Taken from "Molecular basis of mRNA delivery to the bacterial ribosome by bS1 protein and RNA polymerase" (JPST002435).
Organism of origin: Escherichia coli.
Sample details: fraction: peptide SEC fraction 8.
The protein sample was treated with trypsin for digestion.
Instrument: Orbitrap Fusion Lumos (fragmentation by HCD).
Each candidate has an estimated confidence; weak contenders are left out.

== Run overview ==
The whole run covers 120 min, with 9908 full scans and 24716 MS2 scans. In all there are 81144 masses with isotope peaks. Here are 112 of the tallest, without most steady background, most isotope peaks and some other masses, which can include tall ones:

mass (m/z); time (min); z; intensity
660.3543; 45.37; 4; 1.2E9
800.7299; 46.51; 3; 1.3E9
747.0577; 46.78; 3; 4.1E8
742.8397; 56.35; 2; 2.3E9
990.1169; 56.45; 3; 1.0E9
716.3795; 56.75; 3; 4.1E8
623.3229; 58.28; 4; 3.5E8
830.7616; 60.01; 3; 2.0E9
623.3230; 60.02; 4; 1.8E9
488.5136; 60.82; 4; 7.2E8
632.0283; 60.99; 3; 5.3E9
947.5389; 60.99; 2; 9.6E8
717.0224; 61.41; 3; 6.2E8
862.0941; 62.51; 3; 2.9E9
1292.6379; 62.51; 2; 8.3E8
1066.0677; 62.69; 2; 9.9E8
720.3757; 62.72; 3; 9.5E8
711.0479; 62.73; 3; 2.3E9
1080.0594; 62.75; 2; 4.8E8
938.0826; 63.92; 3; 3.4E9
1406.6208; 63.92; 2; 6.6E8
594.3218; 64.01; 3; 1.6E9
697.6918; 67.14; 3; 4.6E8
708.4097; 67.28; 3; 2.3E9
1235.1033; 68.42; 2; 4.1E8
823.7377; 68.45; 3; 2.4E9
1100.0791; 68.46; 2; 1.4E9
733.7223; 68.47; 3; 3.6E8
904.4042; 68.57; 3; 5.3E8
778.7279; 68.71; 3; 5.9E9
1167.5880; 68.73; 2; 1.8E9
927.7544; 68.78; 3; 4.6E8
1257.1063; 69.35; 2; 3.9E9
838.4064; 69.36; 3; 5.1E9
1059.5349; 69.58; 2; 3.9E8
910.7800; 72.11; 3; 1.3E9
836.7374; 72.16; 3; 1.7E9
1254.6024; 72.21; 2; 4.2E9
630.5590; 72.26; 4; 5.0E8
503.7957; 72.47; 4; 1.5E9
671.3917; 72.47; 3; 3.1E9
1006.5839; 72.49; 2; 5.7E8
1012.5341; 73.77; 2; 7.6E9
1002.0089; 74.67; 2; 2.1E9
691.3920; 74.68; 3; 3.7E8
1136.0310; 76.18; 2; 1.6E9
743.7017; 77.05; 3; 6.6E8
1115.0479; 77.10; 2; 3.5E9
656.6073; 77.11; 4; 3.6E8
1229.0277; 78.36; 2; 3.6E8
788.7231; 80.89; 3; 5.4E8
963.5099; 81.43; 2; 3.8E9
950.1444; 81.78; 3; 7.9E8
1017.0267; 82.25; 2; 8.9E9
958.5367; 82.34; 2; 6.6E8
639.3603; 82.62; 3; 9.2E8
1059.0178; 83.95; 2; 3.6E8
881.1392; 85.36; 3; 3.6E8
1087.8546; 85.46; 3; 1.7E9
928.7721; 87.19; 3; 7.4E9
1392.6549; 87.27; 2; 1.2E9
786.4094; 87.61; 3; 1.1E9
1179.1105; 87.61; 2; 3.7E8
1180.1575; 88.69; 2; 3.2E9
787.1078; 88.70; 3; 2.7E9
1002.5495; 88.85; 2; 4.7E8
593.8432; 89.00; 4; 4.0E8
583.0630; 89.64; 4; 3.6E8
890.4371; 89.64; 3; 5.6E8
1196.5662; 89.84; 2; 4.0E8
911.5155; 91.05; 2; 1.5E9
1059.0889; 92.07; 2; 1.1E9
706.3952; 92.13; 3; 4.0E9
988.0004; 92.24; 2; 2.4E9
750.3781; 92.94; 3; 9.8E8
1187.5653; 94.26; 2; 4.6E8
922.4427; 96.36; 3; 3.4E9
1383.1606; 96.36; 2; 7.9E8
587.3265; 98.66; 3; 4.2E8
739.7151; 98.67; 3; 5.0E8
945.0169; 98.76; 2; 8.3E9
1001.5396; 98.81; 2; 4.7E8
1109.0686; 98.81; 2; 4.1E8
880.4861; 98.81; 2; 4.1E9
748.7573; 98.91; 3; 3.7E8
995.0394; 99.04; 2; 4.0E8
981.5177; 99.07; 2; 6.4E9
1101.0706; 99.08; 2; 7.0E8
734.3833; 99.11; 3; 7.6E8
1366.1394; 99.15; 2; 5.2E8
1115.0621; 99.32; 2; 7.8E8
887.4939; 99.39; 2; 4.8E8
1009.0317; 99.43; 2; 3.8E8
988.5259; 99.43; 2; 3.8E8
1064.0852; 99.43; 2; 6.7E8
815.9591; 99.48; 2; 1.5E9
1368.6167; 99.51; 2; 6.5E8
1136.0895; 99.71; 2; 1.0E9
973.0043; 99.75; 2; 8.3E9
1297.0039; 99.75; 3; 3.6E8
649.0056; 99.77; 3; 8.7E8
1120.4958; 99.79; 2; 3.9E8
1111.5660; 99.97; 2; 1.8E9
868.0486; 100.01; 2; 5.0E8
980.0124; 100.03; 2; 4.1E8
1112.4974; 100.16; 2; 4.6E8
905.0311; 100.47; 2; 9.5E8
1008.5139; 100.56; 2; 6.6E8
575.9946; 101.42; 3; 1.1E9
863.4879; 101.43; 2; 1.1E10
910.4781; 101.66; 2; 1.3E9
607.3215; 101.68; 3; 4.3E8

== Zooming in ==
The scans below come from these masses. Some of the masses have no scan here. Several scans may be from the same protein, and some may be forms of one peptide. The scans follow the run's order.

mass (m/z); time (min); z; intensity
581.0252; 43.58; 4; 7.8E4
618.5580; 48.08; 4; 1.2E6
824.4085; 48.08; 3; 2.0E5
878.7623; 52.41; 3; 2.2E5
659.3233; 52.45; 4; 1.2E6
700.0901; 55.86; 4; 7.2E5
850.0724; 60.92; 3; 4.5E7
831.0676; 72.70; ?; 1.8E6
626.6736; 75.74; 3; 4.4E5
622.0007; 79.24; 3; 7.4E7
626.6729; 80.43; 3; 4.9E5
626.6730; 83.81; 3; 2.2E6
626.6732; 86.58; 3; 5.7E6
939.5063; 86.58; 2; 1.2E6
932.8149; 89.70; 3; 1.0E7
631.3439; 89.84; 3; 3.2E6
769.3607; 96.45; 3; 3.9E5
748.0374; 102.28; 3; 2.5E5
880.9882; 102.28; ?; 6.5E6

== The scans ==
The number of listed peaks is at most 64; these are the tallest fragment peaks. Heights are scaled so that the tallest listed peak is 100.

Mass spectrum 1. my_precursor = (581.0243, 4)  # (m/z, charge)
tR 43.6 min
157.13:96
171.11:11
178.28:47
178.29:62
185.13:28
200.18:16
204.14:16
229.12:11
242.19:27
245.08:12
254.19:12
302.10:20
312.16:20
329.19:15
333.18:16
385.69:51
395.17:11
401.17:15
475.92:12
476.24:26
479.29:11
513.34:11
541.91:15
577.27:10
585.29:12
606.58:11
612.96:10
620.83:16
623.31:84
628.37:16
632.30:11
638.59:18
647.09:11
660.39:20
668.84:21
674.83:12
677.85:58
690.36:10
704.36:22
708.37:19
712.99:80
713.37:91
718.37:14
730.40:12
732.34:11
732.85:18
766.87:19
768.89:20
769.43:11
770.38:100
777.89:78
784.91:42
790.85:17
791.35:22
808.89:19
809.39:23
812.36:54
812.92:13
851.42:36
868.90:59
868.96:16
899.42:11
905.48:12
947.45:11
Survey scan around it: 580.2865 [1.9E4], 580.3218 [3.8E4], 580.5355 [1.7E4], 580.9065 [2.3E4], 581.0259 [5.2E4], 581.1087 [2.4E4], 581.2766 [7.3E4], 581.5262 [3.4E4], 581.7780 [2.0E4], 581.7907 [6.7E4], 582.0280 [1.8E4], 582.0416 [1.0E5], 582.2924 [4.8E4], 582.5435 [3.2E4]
Identified fragments: 660.39: y5, 674.83: y11++, 732.34: y12++, 812.36: y13++, 541.91: y13+++, 868.90: y14++, 712.99: y18+++, 185.13: b2, 585.29: b6, 157.13: a2, 302.10: internal-DEG, 395.17: internal-EGHA, 401.17: internal-DEGV, 732.85: y12++ isotope
Ranking:
- ALDEGVIC[+57.0215]DM[+15.9949]FEGHAPYKPR - very likely, 90%

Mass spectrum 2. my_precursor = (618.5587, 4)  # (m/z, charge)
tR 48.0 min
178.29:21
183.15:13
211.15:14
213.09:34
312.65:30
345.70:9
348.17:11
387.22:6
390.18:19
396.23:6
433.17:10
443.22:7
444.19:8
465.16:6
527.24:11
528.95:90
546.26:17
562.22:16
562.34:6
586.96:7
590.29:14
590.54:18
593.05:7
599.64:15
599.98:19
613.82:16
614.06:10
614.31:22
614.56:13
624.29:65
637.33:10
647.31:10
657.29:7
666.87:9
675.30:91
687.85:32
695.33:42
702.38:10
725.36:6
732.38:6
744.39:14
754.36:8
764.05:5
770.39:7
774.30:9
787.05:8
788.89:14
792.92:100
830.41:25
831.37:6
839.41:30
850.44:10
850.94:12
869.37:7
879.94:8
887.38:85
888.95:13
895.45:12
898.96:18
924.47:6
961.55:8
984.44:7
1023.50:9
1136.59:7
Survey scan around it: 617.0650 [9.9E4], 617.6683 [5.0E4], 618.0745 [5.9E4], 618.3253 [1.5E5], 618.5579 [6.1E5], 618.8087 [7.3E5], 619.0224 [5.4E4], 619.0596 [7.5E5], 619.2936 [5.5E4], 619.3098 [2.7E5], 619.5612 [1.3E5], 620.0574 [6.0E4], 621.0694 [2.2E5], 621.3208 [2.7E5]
Identified fragments: 390.18: y3, 527.24: y4, 624.29: y5, 312.65: y5++, 695.33: y6, 348.17: y6++, 895.45: y8, 1023.50: y9, 1136.59: y10, 637.33: y11++, 687.85: y12++, 744.39: y13++, 792.92: y14++, 528.95: y14+++, 850.44: y15++, 898.96: y16++, 599.64: y16+++, 754.36: y20+++, 590.29: y21++++, 211.15: b2, 546.26: b5, 675.30: b6, 887.38: b8, 984.44: b9, 788.89: b14++, 839.41: b15++, 888.95: b16++, 924.47: b17++, 764.05: b21+++, 657.29: b6-H2O, 869.37: b8-H2O, 830.41: b15-H2O++, 879.94: b16-H2O++, 183.15: a2, 647.31: a6, 614.06: precursor-H2O++++, 614.31: precursor-NH3++++, 213.09: internal-PD, 433.17: internal-PYGD, 443.22: internal-APHH, 465.16: internal-YGDE, 562.22: internal-PYGDE, 562.34: internal-PITHL, 590.54: y21++++ isotope, 599.98: y16+++ isotope, 614.56: precursor-NH3++++ isotope, 850.94: y15++ isotope
Ranking:
- LPYGDEPDPITHLQTVAPHHAY - very likely, 90%
- PLYGDEPDPITHLQTVAPHHAY - long shot, 5%

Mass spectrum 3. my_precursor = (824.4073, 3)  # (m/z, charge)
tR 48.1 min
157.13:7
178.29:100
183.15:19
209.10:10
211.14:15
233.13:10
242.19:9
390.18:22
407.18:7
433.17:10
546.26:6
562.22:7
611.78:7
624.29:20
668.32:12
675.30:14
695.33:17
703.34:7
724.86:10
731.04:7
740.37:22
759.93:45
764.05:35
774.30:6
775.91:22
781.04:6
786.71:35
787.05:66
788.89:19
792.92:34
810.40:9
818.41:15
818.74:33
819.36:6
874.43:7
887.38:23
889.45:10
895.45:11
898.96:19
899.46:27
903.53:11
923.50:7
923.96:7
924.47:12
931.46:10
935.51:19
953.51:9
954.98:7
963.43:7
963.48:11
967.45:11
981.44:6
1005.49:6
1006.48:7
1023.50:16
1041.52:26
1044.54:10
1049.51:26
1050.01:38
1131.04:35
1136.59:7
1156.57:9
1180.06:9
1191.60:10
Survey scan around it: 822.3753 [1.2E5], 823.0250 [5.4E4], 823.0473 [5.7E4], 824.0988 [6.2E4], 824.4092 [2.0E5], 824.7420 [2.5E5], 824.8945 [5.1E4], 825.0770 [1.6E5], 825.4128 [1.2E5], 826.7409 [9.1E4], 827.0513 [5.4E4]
Same neutral mass as scan 2, at another charge and at about the same time. Shared peaks include scan 2's y3, y5, y6, y8, y9, y10, y14++ and y16++.
Identified fragments: 390.18: y3, 624.29: y5, 695.33: y6, 895.45: y8, 1023.50: y9, 1136.59: y10, 792.92: y14++, 898.96: y16++, 963.48: y17++, 1049.51: y19++, 1131.04: y20++, 786.71: y21+++, 211.14: b2, 546.26: b5, 675.30: b6, 887.38: b8, 668.32: b12++, 724.86: b13++, 788.89: b14++, 924.47: b17++, 1041.52: b19++, 1005.49: y9-H2O, 1006.48: y9-NH3, 183.15: a2, 818.41: precursor-H2O+++, 818.74: precursor-NH3+++, 209.10: internal-HA, 433.17: internal-PYGD, 562.22: internal-PYGDE, 787.05: y21+++ isotope, 899.46: y16++ isotope, 1050.01: y19++ isotope
Ranking:
- LPYGDEPDPITHLQTVAPHHAY - near certain, 99%

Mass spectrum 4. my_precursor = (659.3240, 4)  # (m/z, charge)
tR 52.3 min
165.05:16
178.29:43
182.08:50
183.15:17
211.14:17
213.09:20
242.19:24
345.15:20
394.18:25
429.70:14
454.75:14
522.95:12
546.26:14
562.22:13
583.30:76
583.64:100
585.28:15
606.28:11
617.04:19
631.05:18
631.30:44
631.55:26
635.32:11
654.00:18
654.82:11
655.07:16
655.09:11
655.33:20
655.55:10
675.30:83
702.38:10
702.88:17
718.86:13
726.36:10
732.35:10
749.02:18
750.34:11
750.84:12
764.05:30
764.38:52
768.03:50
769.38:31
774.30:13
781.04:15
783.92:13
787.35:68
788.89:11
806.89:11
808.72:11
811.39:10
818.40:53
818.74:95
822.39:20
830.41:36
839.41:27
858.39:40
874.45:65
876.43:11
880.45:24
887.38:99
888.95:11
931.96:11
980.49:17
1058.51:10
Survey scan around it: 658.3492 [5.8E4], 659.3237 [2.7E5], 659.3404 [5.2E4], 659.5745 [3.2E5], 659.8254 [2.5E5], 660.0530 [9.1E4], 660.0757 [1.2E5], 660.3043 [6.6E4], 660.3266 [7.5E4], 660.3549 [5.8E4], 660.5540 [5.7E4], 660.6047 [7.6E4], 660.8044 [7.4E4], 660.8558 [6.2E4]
Relative to scan 2, the neutral mass is about 163.06 Da heavier. Shared peaks include scan 2's b2, b5, b6, b8, b14++, b15++, b16++ and b21+++. Moved by the same mass, divided by the ion's charge: that scan's y5 to 787.35 (y6 here), y5++ to 394.18 (y6++ here), y6 to 858.39 (y7 here), y6++ to 429.70 (y7++ here), y8 to 1058.51 (y9 here).
Identified fragments: 182.08: y1, 345.15: y2, 787.35: y6, 394.18: y6++, 858.39: y7, 429.70: y7++, 1058.51: y9, 718.86: y12++, 769.38: y13++, 874.45: y15++, 583.30: y15+++, 931.96: y16++, 980.49: y17++, 654.00: y17+++, 808.72: y21+++, 631.05: y22++++, 211.14: b2, 546.26: b5, 675.30: b6, 887.38: b8, 788.89: b14++, 839.41: b15++, 888.95: b16++, 764.05: b21+++, 818.40: b22+++, 585.28: y10-NH3++, 830.41: b15-H2O++, 183.15: a2, 654.82: precursor-H2O++++, 655.07: precursor-NH3++++, 213.09: internal-PD, 562.22: internal-PYGDE, 606.28: internal-PHHAY, 583.64: y15+++ isotope, 631.30: y22++++ isotope, 631.55: y22++++ 2nd isotope, 655.33: precursor-NH3++++ isotope, 764.38: b21+++ isotope, 818.74: b22+++ isotope
Ranking:
- LPYGDEPDPITHLQTVAPHHAYY - near certain, 99%

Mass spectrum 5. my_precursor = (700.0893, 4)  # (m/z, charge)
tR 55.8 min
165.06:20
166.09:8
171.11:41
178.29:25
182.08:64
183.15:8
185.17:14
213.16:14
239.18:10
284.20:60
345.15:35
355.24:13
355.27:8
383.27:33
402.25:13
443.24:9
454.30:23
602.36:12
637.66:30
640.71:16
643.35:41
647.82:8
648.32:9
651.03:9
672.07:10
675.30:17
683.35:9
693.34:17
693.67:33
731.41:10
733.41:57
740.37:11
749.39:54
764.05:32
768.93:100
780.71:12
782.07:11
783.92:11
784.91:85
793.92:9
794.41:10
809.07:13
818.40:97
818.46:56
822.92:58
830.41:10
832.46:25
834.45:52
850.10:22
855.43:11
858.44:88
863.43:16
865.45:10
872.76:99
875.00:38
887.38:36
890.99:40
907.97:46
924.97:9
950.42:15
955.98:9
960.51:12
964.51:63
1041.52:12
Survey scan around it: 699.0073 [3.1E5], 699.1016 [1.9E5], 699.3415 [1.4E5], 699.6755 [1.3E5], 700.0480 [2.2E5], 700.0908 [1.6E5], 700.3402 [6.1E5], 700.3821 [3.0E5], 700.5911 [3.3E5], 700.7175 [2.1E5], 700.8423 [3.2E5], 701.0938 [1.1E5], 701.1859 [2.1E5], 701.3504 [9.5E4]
Against scan 4, the neutral mass is about 163.06 Da heavier. The peaks in common include that scan's b6, b8, b21+++, b22+++, y1 and y2. Shifted by that mass, divided by the ion's charge: that scan's y6 to 950.42 (y7 here), y15++ to 955.98 (y16++ here), y15+++ to 637.66 (y16+++ here).
Identified fragments: 182.08: y1, 345.15: y2, 950.42: y7, 955.98: y16++, 637.66: y16+++, 675.30: b6, 887.38: b8, 1041.52: b19++, 740.37: b20+++, 764.05: b21+++, 818.40: b22+++, 872.76: b23+++, 830.41: b15-H2O++, 183.15: a2
Ranking:
- LPYGDEPDPITHLQTVAPHHAYYY - very likely, 90%

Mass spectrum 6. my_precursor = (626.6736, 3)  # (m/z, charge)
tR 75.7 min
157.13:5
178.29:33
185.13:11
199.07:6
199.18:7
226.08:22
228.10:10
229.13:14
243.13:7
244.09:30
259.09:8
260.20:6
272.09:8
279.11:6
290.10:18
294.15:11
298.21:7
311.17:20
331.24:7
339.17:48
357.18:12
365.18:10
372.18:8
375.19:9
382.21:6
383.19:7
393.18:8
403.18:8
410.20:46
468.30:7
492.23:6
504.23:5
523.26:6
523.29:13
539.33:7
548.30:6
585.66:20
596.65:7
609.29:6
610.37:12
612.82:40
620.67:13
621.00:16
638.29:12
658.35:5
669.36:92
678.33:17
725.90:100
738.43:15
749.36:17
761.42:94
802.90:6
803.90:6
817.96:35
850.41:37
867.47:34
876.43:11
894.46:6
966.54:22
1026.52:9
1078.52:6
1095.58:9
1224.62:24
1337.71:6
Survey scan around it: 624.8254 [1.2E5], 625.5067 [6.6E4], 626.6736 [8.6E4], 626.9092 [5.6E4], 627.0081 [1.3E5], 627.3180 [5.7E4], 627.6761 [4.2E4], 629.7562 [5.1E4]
Identified fragments: no assignments
Ranking: unknown

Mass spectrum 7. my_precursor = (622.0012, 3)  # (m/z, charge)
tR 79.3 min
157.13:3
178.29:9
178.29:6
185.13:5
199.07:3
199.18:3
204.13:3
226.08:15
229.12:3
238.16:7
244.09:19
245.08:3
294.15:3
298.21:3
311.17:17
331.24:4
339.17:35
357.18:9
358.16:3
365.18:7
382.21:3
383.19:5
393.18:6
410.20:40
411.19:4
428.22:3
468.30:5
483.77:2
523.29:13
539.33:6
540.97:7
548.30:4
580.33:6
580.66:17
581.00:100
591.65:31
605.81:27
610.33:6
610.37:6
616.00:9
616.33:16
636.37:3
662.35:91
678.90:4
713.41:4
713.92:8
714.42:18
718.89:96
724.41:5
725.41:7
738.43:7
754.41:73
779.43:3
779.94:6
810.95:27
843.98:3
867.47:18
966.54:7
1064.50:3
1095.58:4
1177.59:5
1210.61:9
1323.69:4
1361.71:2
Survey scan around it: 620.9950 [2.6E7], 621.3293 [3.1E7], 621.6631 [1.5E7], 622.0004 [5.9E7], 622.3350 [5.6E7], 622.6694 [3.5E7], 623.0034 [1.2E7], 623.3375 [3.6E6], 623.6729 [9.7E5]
Identified fragments: 331.24: y3, 468.30: y4, 539.33: y5, 610.37: y6, 738.43: y7, 867.47: y8, 966.54: y9, 483.77: y9++, 1095.58: y10, 548.30: y10++, 1210.61: y11, 605.81: y11++, 1323.69: y12, 662.35: y12++, 718.89: y13++, 754.41: y14++, 810.95: y15++, 540.97: y15+++, 244.09: b2, 357.18: b3, 428.22: b4, 226.08: b2-H2O, 339.17: b3-H2O, 410.20: b4-H2O, 411.19: b4-NH3, 523.29: b5-H2O, 636.37: b6-H2O, 616.00: precursor-H2O+++, 616.33: precursor-NH3+++, 157.13: internal-LA-CO, 185.13: internal-LA, 229.12: internal-LD, 245.08: internal-DE, 298.21: internal-LAL, 358.16: internal-LDE
Ranking:
- ENLALLDEVEQAAHALK - near certain, 99%

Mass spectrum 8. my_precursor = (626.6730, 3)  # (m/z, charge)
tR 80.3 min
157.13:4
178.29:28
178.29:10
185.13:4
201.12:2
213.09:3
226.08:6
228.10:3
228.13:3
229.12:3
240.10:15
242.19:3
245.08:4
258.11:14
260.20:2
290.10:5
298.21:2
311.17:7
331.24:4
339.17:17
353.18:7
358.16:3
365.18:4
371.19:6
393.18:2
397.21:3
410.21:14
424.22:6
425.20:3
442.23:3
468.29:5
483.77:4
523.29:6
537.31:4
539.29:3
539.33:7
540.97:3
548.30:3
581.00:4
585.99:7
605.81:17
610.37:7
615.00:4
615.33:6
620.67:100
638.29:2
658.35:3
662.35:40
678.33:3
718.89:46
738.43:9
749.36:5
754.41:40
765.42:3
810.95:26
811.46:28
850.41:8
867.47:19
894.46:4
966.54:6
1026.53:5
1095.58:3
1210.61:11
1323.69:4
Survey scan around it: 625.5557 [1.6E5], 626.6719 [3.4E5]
Against scan 7, the neutral mass is about 14.02 Da heavier. Shared peaks include scan 7's y11, y11++, y12, y12++, y13++, y14++, y15++ and y15+++. Moved by the same mass: that scan's b2 to 258.11, b3 to 371.19, b4 to 442.23.
Identified fragments: 260.20: y2, 331.24: y3, 468.29: y4, 539.33: y5, 610.37: y6, 738.43: y7, 867.47: y8, 966.54: y9, 483.77: y9++, 1095.58: y10, 548.30: y10++, 1210.61: y11, 605.81: y11++, 1323.69: y12, 662.35: y12++, 718.89: y13++, 754.41: y14++, 810.95: y15++, 540.97: y15+++, 258.11: b2, 371.19: b3, 442.23: b4, 242.19: y2-H2O, 539.29: y10-H2O++, 240.10: b2-H2O, 353.18: b3-H2O, 424.22: b4-H2O, 425.20: b4-NH3, 537.31: b5-H2O, 765.42: b7-H2O, 894.46: b8-H2O, 620.67: precursor-H2O+++, 157.13: internal-LA-CO, 185.13: internal-LA, 201.12: internal-LD-CO, 228.13: internal-NL, 229.12: internal-LD, 245.08: internal-DE, 298.21: internal-LAL, 358.16: internal-LDE, 811.46: y15++ isotope
Ranking:
- E[+14.0157]NLALLDEVEQAAHALK - very likely, 90%

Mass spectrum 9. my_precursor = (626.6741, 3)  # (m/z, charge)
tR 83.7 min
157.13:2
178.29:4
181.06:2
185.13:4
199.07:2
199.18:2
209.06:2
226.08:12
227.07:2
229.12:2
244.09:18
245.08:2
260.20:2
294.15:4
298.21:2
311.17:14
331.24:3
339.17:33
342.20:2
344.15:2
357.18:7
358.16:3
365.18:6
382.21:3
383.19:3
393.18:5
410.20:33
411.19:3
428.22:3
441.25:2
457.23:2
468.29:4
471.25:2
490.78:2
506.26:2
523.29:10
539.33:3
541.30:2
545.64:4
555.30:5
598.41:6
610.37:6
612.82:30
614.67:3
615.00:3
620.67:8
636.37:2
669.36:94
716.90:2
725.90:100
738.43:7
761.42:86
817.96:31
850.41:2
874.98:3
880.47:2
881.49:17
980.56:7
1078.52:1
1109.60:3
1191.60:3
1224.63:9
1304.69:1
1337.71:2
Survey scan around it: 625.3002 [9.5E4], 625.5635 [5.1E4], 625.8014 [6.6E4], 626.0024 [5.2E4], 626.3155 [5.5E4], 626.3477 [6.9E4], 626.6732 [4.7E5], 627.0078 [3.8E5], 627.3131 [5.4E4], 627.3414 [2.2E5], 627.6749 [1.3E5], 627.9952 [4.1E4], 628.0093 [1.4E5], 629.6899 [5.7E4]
Same precursor as scan 8, but 3 min later. A modification may sit on another residue here, which would move the fragments between the two sites. Recurring here: that scan's y2, y3, y4, y5, y6 and y7.
Identified fragments: 260.20: y2, 331.24: y3, 468.29: y4, 539.33: y5, 610.37: y6, 738.43: y7, 881.49: y8, 441.25: y8++, 980.56: y9, 490.78: y9++, 1109.60: y10, 555.30: y10++, 1224.63: y11, 612.82: y11++, 1337.71: y12, 669.36: y12++, 725.90: y13++, 761.42: y14++, 817.96: y15++, 545.64: y15+++, 874.98: y16++, 244.09: b2, 357.18: b3, 428.22: b4, 541.30: b5, 716.90: y13-H2O++, 226.08: b2-H2O, 227.07: b2-NH3, 339.17: b3-H2O, 410.20: b4-H2O, 411.19: b4-NH3, 523.29: b5-H2O, 636.37: b6-H2O, 620.67: precursor-H2O+++, 157.13: internal-LA-CO, 185.13: internal-LA, 229.12: internal-LD, 245.08: internal-DE, 298.21: internal-LAL, 342.20: internal-LLD, 344.15: internal-DEV, 358.16: internal-LDE, 457.23: internal-LDEV, 471.25: internal-LLDE
Ranking:
- ENLALLDEVE[+14.0157]QAAHALK - very likely, 90%

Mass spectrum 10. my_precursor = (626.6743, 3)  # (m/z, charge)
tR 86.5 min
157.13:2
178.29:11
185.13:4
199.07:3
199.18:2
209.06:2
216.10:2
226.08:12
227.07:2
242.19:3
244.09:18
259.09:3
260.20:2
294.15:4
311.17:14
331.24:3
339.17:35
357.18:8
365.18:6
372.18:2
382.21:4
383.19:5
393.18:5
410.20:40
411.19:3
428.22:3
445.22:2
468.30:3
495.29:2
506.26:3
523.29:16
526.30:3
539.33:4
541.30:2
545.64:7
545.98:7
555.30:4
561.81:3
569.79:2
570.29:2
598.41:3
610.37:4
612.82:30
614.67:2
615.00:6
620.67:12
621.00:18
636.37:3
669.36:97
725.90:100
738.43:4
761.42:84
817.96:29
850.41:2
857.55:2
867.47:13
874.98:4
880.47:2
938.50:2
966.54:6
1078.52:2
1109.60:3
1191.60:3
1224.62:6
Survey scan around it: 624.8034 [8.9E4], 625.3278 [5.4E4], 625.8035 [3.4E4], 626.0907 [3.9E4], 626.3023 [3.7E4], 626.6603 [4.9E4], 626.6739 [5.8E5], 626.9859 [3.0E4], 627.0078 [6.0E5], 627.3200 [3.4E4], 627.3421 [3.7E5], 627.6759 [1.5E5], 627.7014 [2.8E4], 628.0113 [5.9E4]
Same precursor as scan 9, but 3 min later. A modification may sit on another residue here, which would move the fragments between the two sites. The peaks in common include that scan's y11, y11++, y12++, y13++, y14++, y15++, y15+++ and y16++.
Identified fragments: 260.20: y2, 331.24: y3, 468.30: y4, 539.33: y5, 610.37: y6, 738.43: y7, 867.47: y8, 966.54: y9, 1109.60: y10, 555.30: y10++, 1224.62: y11, 612.82: y11++, 669.36: y12++, 725.90: y13++, 761.42: y14++, 817.96: y15++, 545.64: y15+++, 874.98: y16++, 244.09: b2, 357.18: b3, 428.22: b4, 541.30: b5, 242.19: y2-H2O, 226.08: b2-H2O, 227.07: b2-NH3, 339.17: b3-H2O, 410.20: b4-H2O, 411.19: b4-NH3, 523.29: b5-H2O, 636.37: b6-H2O, 216.10: a2, 620.67: precursor-H2O+++, 621.00: precursor-NH3+++, 157.13: internal-LA-CO, 185.13: internal-LA, 259.09: internal-DE[+14.0157], 372.18: internal-LDE[+14.0157], 545.98: y15+++ isotope
Ranking:
- ENLALLDE[+14.0157]VEQAAHALK - very likely, 90%

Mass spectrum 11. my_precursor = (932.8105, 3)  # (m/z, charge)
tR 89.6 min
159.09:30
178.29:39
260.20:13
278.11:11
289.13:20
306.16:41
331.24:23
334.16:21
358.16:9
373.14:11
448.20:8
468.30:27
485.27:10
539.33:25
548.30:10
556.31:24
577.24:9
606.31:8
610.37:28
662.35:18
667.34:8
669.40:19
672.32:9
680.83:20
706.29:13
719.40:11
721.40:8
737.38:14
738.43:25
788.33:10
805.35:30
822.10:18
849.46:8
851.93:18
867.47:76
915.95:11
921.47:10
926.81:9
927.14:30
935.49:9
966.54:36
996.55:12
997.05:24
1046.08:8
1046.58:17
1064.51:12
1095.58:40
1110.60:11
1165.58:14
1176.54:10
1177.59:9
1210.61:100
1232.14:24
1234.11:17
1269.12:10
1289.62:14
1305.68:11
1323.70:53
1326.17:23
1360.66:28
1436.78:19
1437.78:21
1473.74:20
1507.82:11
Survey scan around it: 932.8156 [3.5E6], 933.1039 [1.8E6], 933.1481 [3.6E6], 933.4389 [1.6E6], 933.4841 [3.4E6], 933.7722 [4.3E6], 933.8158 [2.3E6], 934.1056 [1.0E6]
Relative to scan 7, this peptide measures about 932.43 Da heavier. Shared peaks include scan 7's y7, y8, y9, y10, y10++, y11, y12 and y12++. Moved by the same mass: scan 7's b2 to 1176.54 (b9 here), b3 to 1289.62 (b10 here), b4 to 1360.66 (b11 here).
Identified fragments: 260.20: y2, 331.24: y3, 468.30: y4, 539.33: y5, 610.37: y6, 738.43: y7, 867.47: y8, 966.54: y9, 1095.58: y10, 548.30: y10++, 1210.61: y11, 1323.70: y12, 662.35: y12++, 1436.78: y13, 1507.82: y14, 996.55: y18++, 1046.08: y19++, 1110.60: y20++, 1232.14: y22++, 1305.68: y23++, 334.16: b2, 448.20: b3, 577.24: b4, 706.29: b5, 805.35: b6, 1176.54: b9, 1289.62: b10, 1360.66: b11, 680.83: b11++, 1473.74: b12, 737.38: b12++, 915.95: b15++, 1269.12: b22++, 721.40: y7-NH3, 849.46: y8-H2O, 788.33: b6-NH3, 672.32: b11-NH3++, 306.16: a2, 926.81: precursor-H2O+++, 927.14: precursor-NH3+++, 358.16: internal-EEV, 373.14: internal-NEE, 485.27: internal-KENL, 159.09: W immonium, 997.05: y18++ isotope, 1046.58: y19++ isotope, 1437.78: y13 isotope
Ranking:
- WFNEEVKENLALLDEVEQAAHALK - very likely, 90%

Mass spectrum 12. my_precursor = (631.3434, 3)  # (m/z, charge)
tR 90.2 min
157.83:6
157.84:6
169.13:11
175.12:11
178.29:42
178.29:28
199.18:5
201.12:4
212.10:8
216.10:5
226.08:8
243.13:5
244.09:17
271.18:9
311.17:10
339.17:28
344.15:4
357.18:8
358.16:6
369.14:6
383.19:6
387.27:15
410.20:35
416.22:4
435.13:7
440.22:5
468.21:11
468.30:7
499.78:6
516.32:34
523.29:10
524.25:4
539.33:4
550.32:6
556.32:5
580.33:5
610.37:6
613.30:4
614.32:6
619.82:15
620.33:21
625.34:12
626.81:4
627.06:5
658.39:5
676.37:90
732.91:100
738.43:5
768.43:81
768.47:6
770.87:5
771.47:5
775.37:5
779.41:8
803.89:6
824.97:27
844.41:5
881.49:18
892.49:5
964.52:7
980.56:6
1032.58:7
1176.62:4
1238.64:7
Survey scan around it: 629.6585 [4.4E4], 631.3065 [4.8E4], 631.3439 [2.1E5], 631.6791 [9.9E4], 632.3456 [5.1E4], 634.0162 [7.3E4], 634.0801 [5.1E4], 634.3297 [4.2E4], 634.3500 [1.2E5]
Identified fragments: no assignments
Ranking: no confident match

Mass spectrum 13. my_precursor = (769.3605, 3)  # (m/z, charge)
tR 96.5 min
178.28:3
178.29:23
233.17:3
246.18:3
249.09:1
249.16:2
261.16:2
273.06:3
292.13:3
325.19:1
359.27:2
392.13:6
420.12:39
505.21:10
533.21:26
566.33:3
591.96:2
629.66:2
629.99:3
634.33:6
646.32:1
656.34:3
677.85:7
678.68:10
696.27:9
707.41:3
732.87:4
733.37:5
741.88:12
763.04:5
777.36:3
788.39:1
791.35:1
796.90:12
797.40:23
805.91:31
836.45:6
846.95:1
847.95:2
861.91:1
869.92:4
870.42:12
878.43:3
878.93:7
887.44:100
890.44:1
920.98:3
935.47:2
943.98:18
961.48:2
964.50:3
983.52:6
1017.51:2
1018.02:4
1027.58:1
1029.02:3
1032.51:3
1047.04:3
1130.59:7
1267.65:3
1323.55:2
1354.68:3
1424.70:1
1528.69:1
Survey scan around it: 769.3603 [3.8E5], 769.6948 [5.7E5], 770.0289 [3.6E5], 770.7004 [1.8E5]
Identified fragments: 246.18: y2, 359.27: y3, 707.41: y6, 836.45: y7, 983.52: y8, 1130.59: y9, 1267.65: y10, 634.33: y10++, 1354.68: y11, 677.85: y11++, 741.88: y12++, 805.91: y13++, 887.44: y14++, 943.98: y15++, 629.66: y15+++, 1017.51: y16++, 678.68: y16+++, 273.06: b2, 420.12: b3, 533.21: b4, 696.27: b5, 1323.55: b10, 732.87: y12-H2O++, 733.37: y12-NH3++, 796.90: y13-H2O++, 797.40: y13-NH3++, 878.43: y14-H2O++, 878.93: y14-NH3++, 935.47: y15-NH3++, 392.13: a3, 505.21: a4, 233.17: internal-FL-CO, 261.16: internal-FL, 292.13: internal-YQ, 629.99: y15+++ isotope, 1018.02: y16++ isotope
Ranking:
- C[+39.9949]EFLYQQSHFFENSFLVK - likely, 75%
- another sequence or form - long shot, 25%

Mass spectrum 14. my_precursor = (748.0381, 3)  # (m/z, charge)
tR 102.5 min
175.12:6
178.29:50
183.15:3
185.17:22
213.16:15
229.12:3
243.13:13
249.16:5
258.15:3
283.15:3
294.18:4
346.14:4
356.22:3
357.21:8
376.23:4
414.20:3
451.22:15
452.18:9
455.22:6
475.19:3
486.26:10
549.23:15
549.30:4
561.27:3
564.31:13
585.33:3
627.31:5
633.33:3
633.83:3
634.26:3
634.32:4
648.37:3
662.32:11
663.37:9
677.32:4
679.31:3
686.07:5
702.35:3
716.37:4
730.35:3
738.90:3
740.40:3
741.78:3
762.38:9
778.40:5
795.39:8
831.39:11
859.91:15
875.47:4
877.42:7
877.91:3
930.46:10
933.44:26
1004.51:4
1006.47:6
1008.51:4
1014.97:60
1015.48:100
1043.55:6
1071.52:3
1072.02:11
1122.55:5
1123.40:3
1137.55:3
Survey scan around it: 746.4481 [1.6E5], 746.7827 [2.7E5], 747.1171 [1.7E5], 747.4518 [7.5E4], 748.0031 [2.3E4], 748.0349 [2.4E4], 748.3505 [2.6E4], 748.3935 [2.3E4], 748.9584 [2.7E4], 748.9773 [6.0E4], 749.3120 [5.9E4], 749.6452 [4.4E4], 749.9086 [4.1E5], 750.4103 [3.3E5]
Identified fragments: no assignments
Ranking: not identified

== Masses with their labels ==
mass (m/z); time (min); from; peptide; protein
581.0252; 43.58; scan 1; ALDEGVIC[+57.0215]DM[+15.9949]FEGHAPYKPR; yjjI
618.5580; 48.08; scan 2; LPYGDEPDPITHLQTVAPHHAY; yjjI
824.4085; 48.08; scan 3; LPYGDEPDPITHLQTVAPHHAY; yjjI
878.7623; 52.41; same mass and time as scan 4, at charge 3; LPYGDEPDPITHLQTVAPHHAYY; yjjI
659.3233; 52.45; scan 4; LPYGDEPDPITHLQTVAPHHAYY; yjjI
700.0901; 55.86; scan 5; LPYGDEPDPITHLQTVAPHHAYYY; yjjI
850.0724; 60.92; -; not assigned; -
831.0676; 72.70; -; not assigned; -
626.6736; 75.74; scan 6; not assigned; -
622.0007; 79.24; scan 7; ENLALLDEVEQAAHALK; yacL
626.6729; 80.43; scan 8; E[+14.0157]NLALLDEVEQAAHALK; yacL
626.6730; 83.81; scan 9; ENLALLDEVE[+14.0157]QAAHALK; yacL
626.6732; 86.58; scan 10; ENLALLDE[+14.0157]VEQAAHALK; yacL
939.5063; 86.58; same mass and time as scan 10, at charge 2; ENLALLDE[+14.0157]VEQAAHALK; yacL
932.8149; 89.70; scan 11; WFNEEVKENLALLDEVEQAAHALK; yacL
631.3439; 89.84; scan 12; not assigned; -
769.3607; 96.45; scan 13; C[+39.9949]EFLYQQSHFFENSFLVK (uncertain); yjjI, if the peptide is right
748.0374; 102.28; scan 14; not assigned; -
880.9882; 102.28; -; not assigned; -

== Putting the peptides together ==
- Scans 1, 2, 3, 4 and 5: 4 peptides of Uncharacterized protein YjjI (yjjI, P37342). These scans cover residues 51-70 and 393-416 of its 516 residues. Scan 13 may belong here too.
- Scans 7, 8, 9, 10 and 11: 2 peptides of UPF0231 protein YacL (yacL, P0A8E6). These scans cover residues 27-50 of its 120 residues.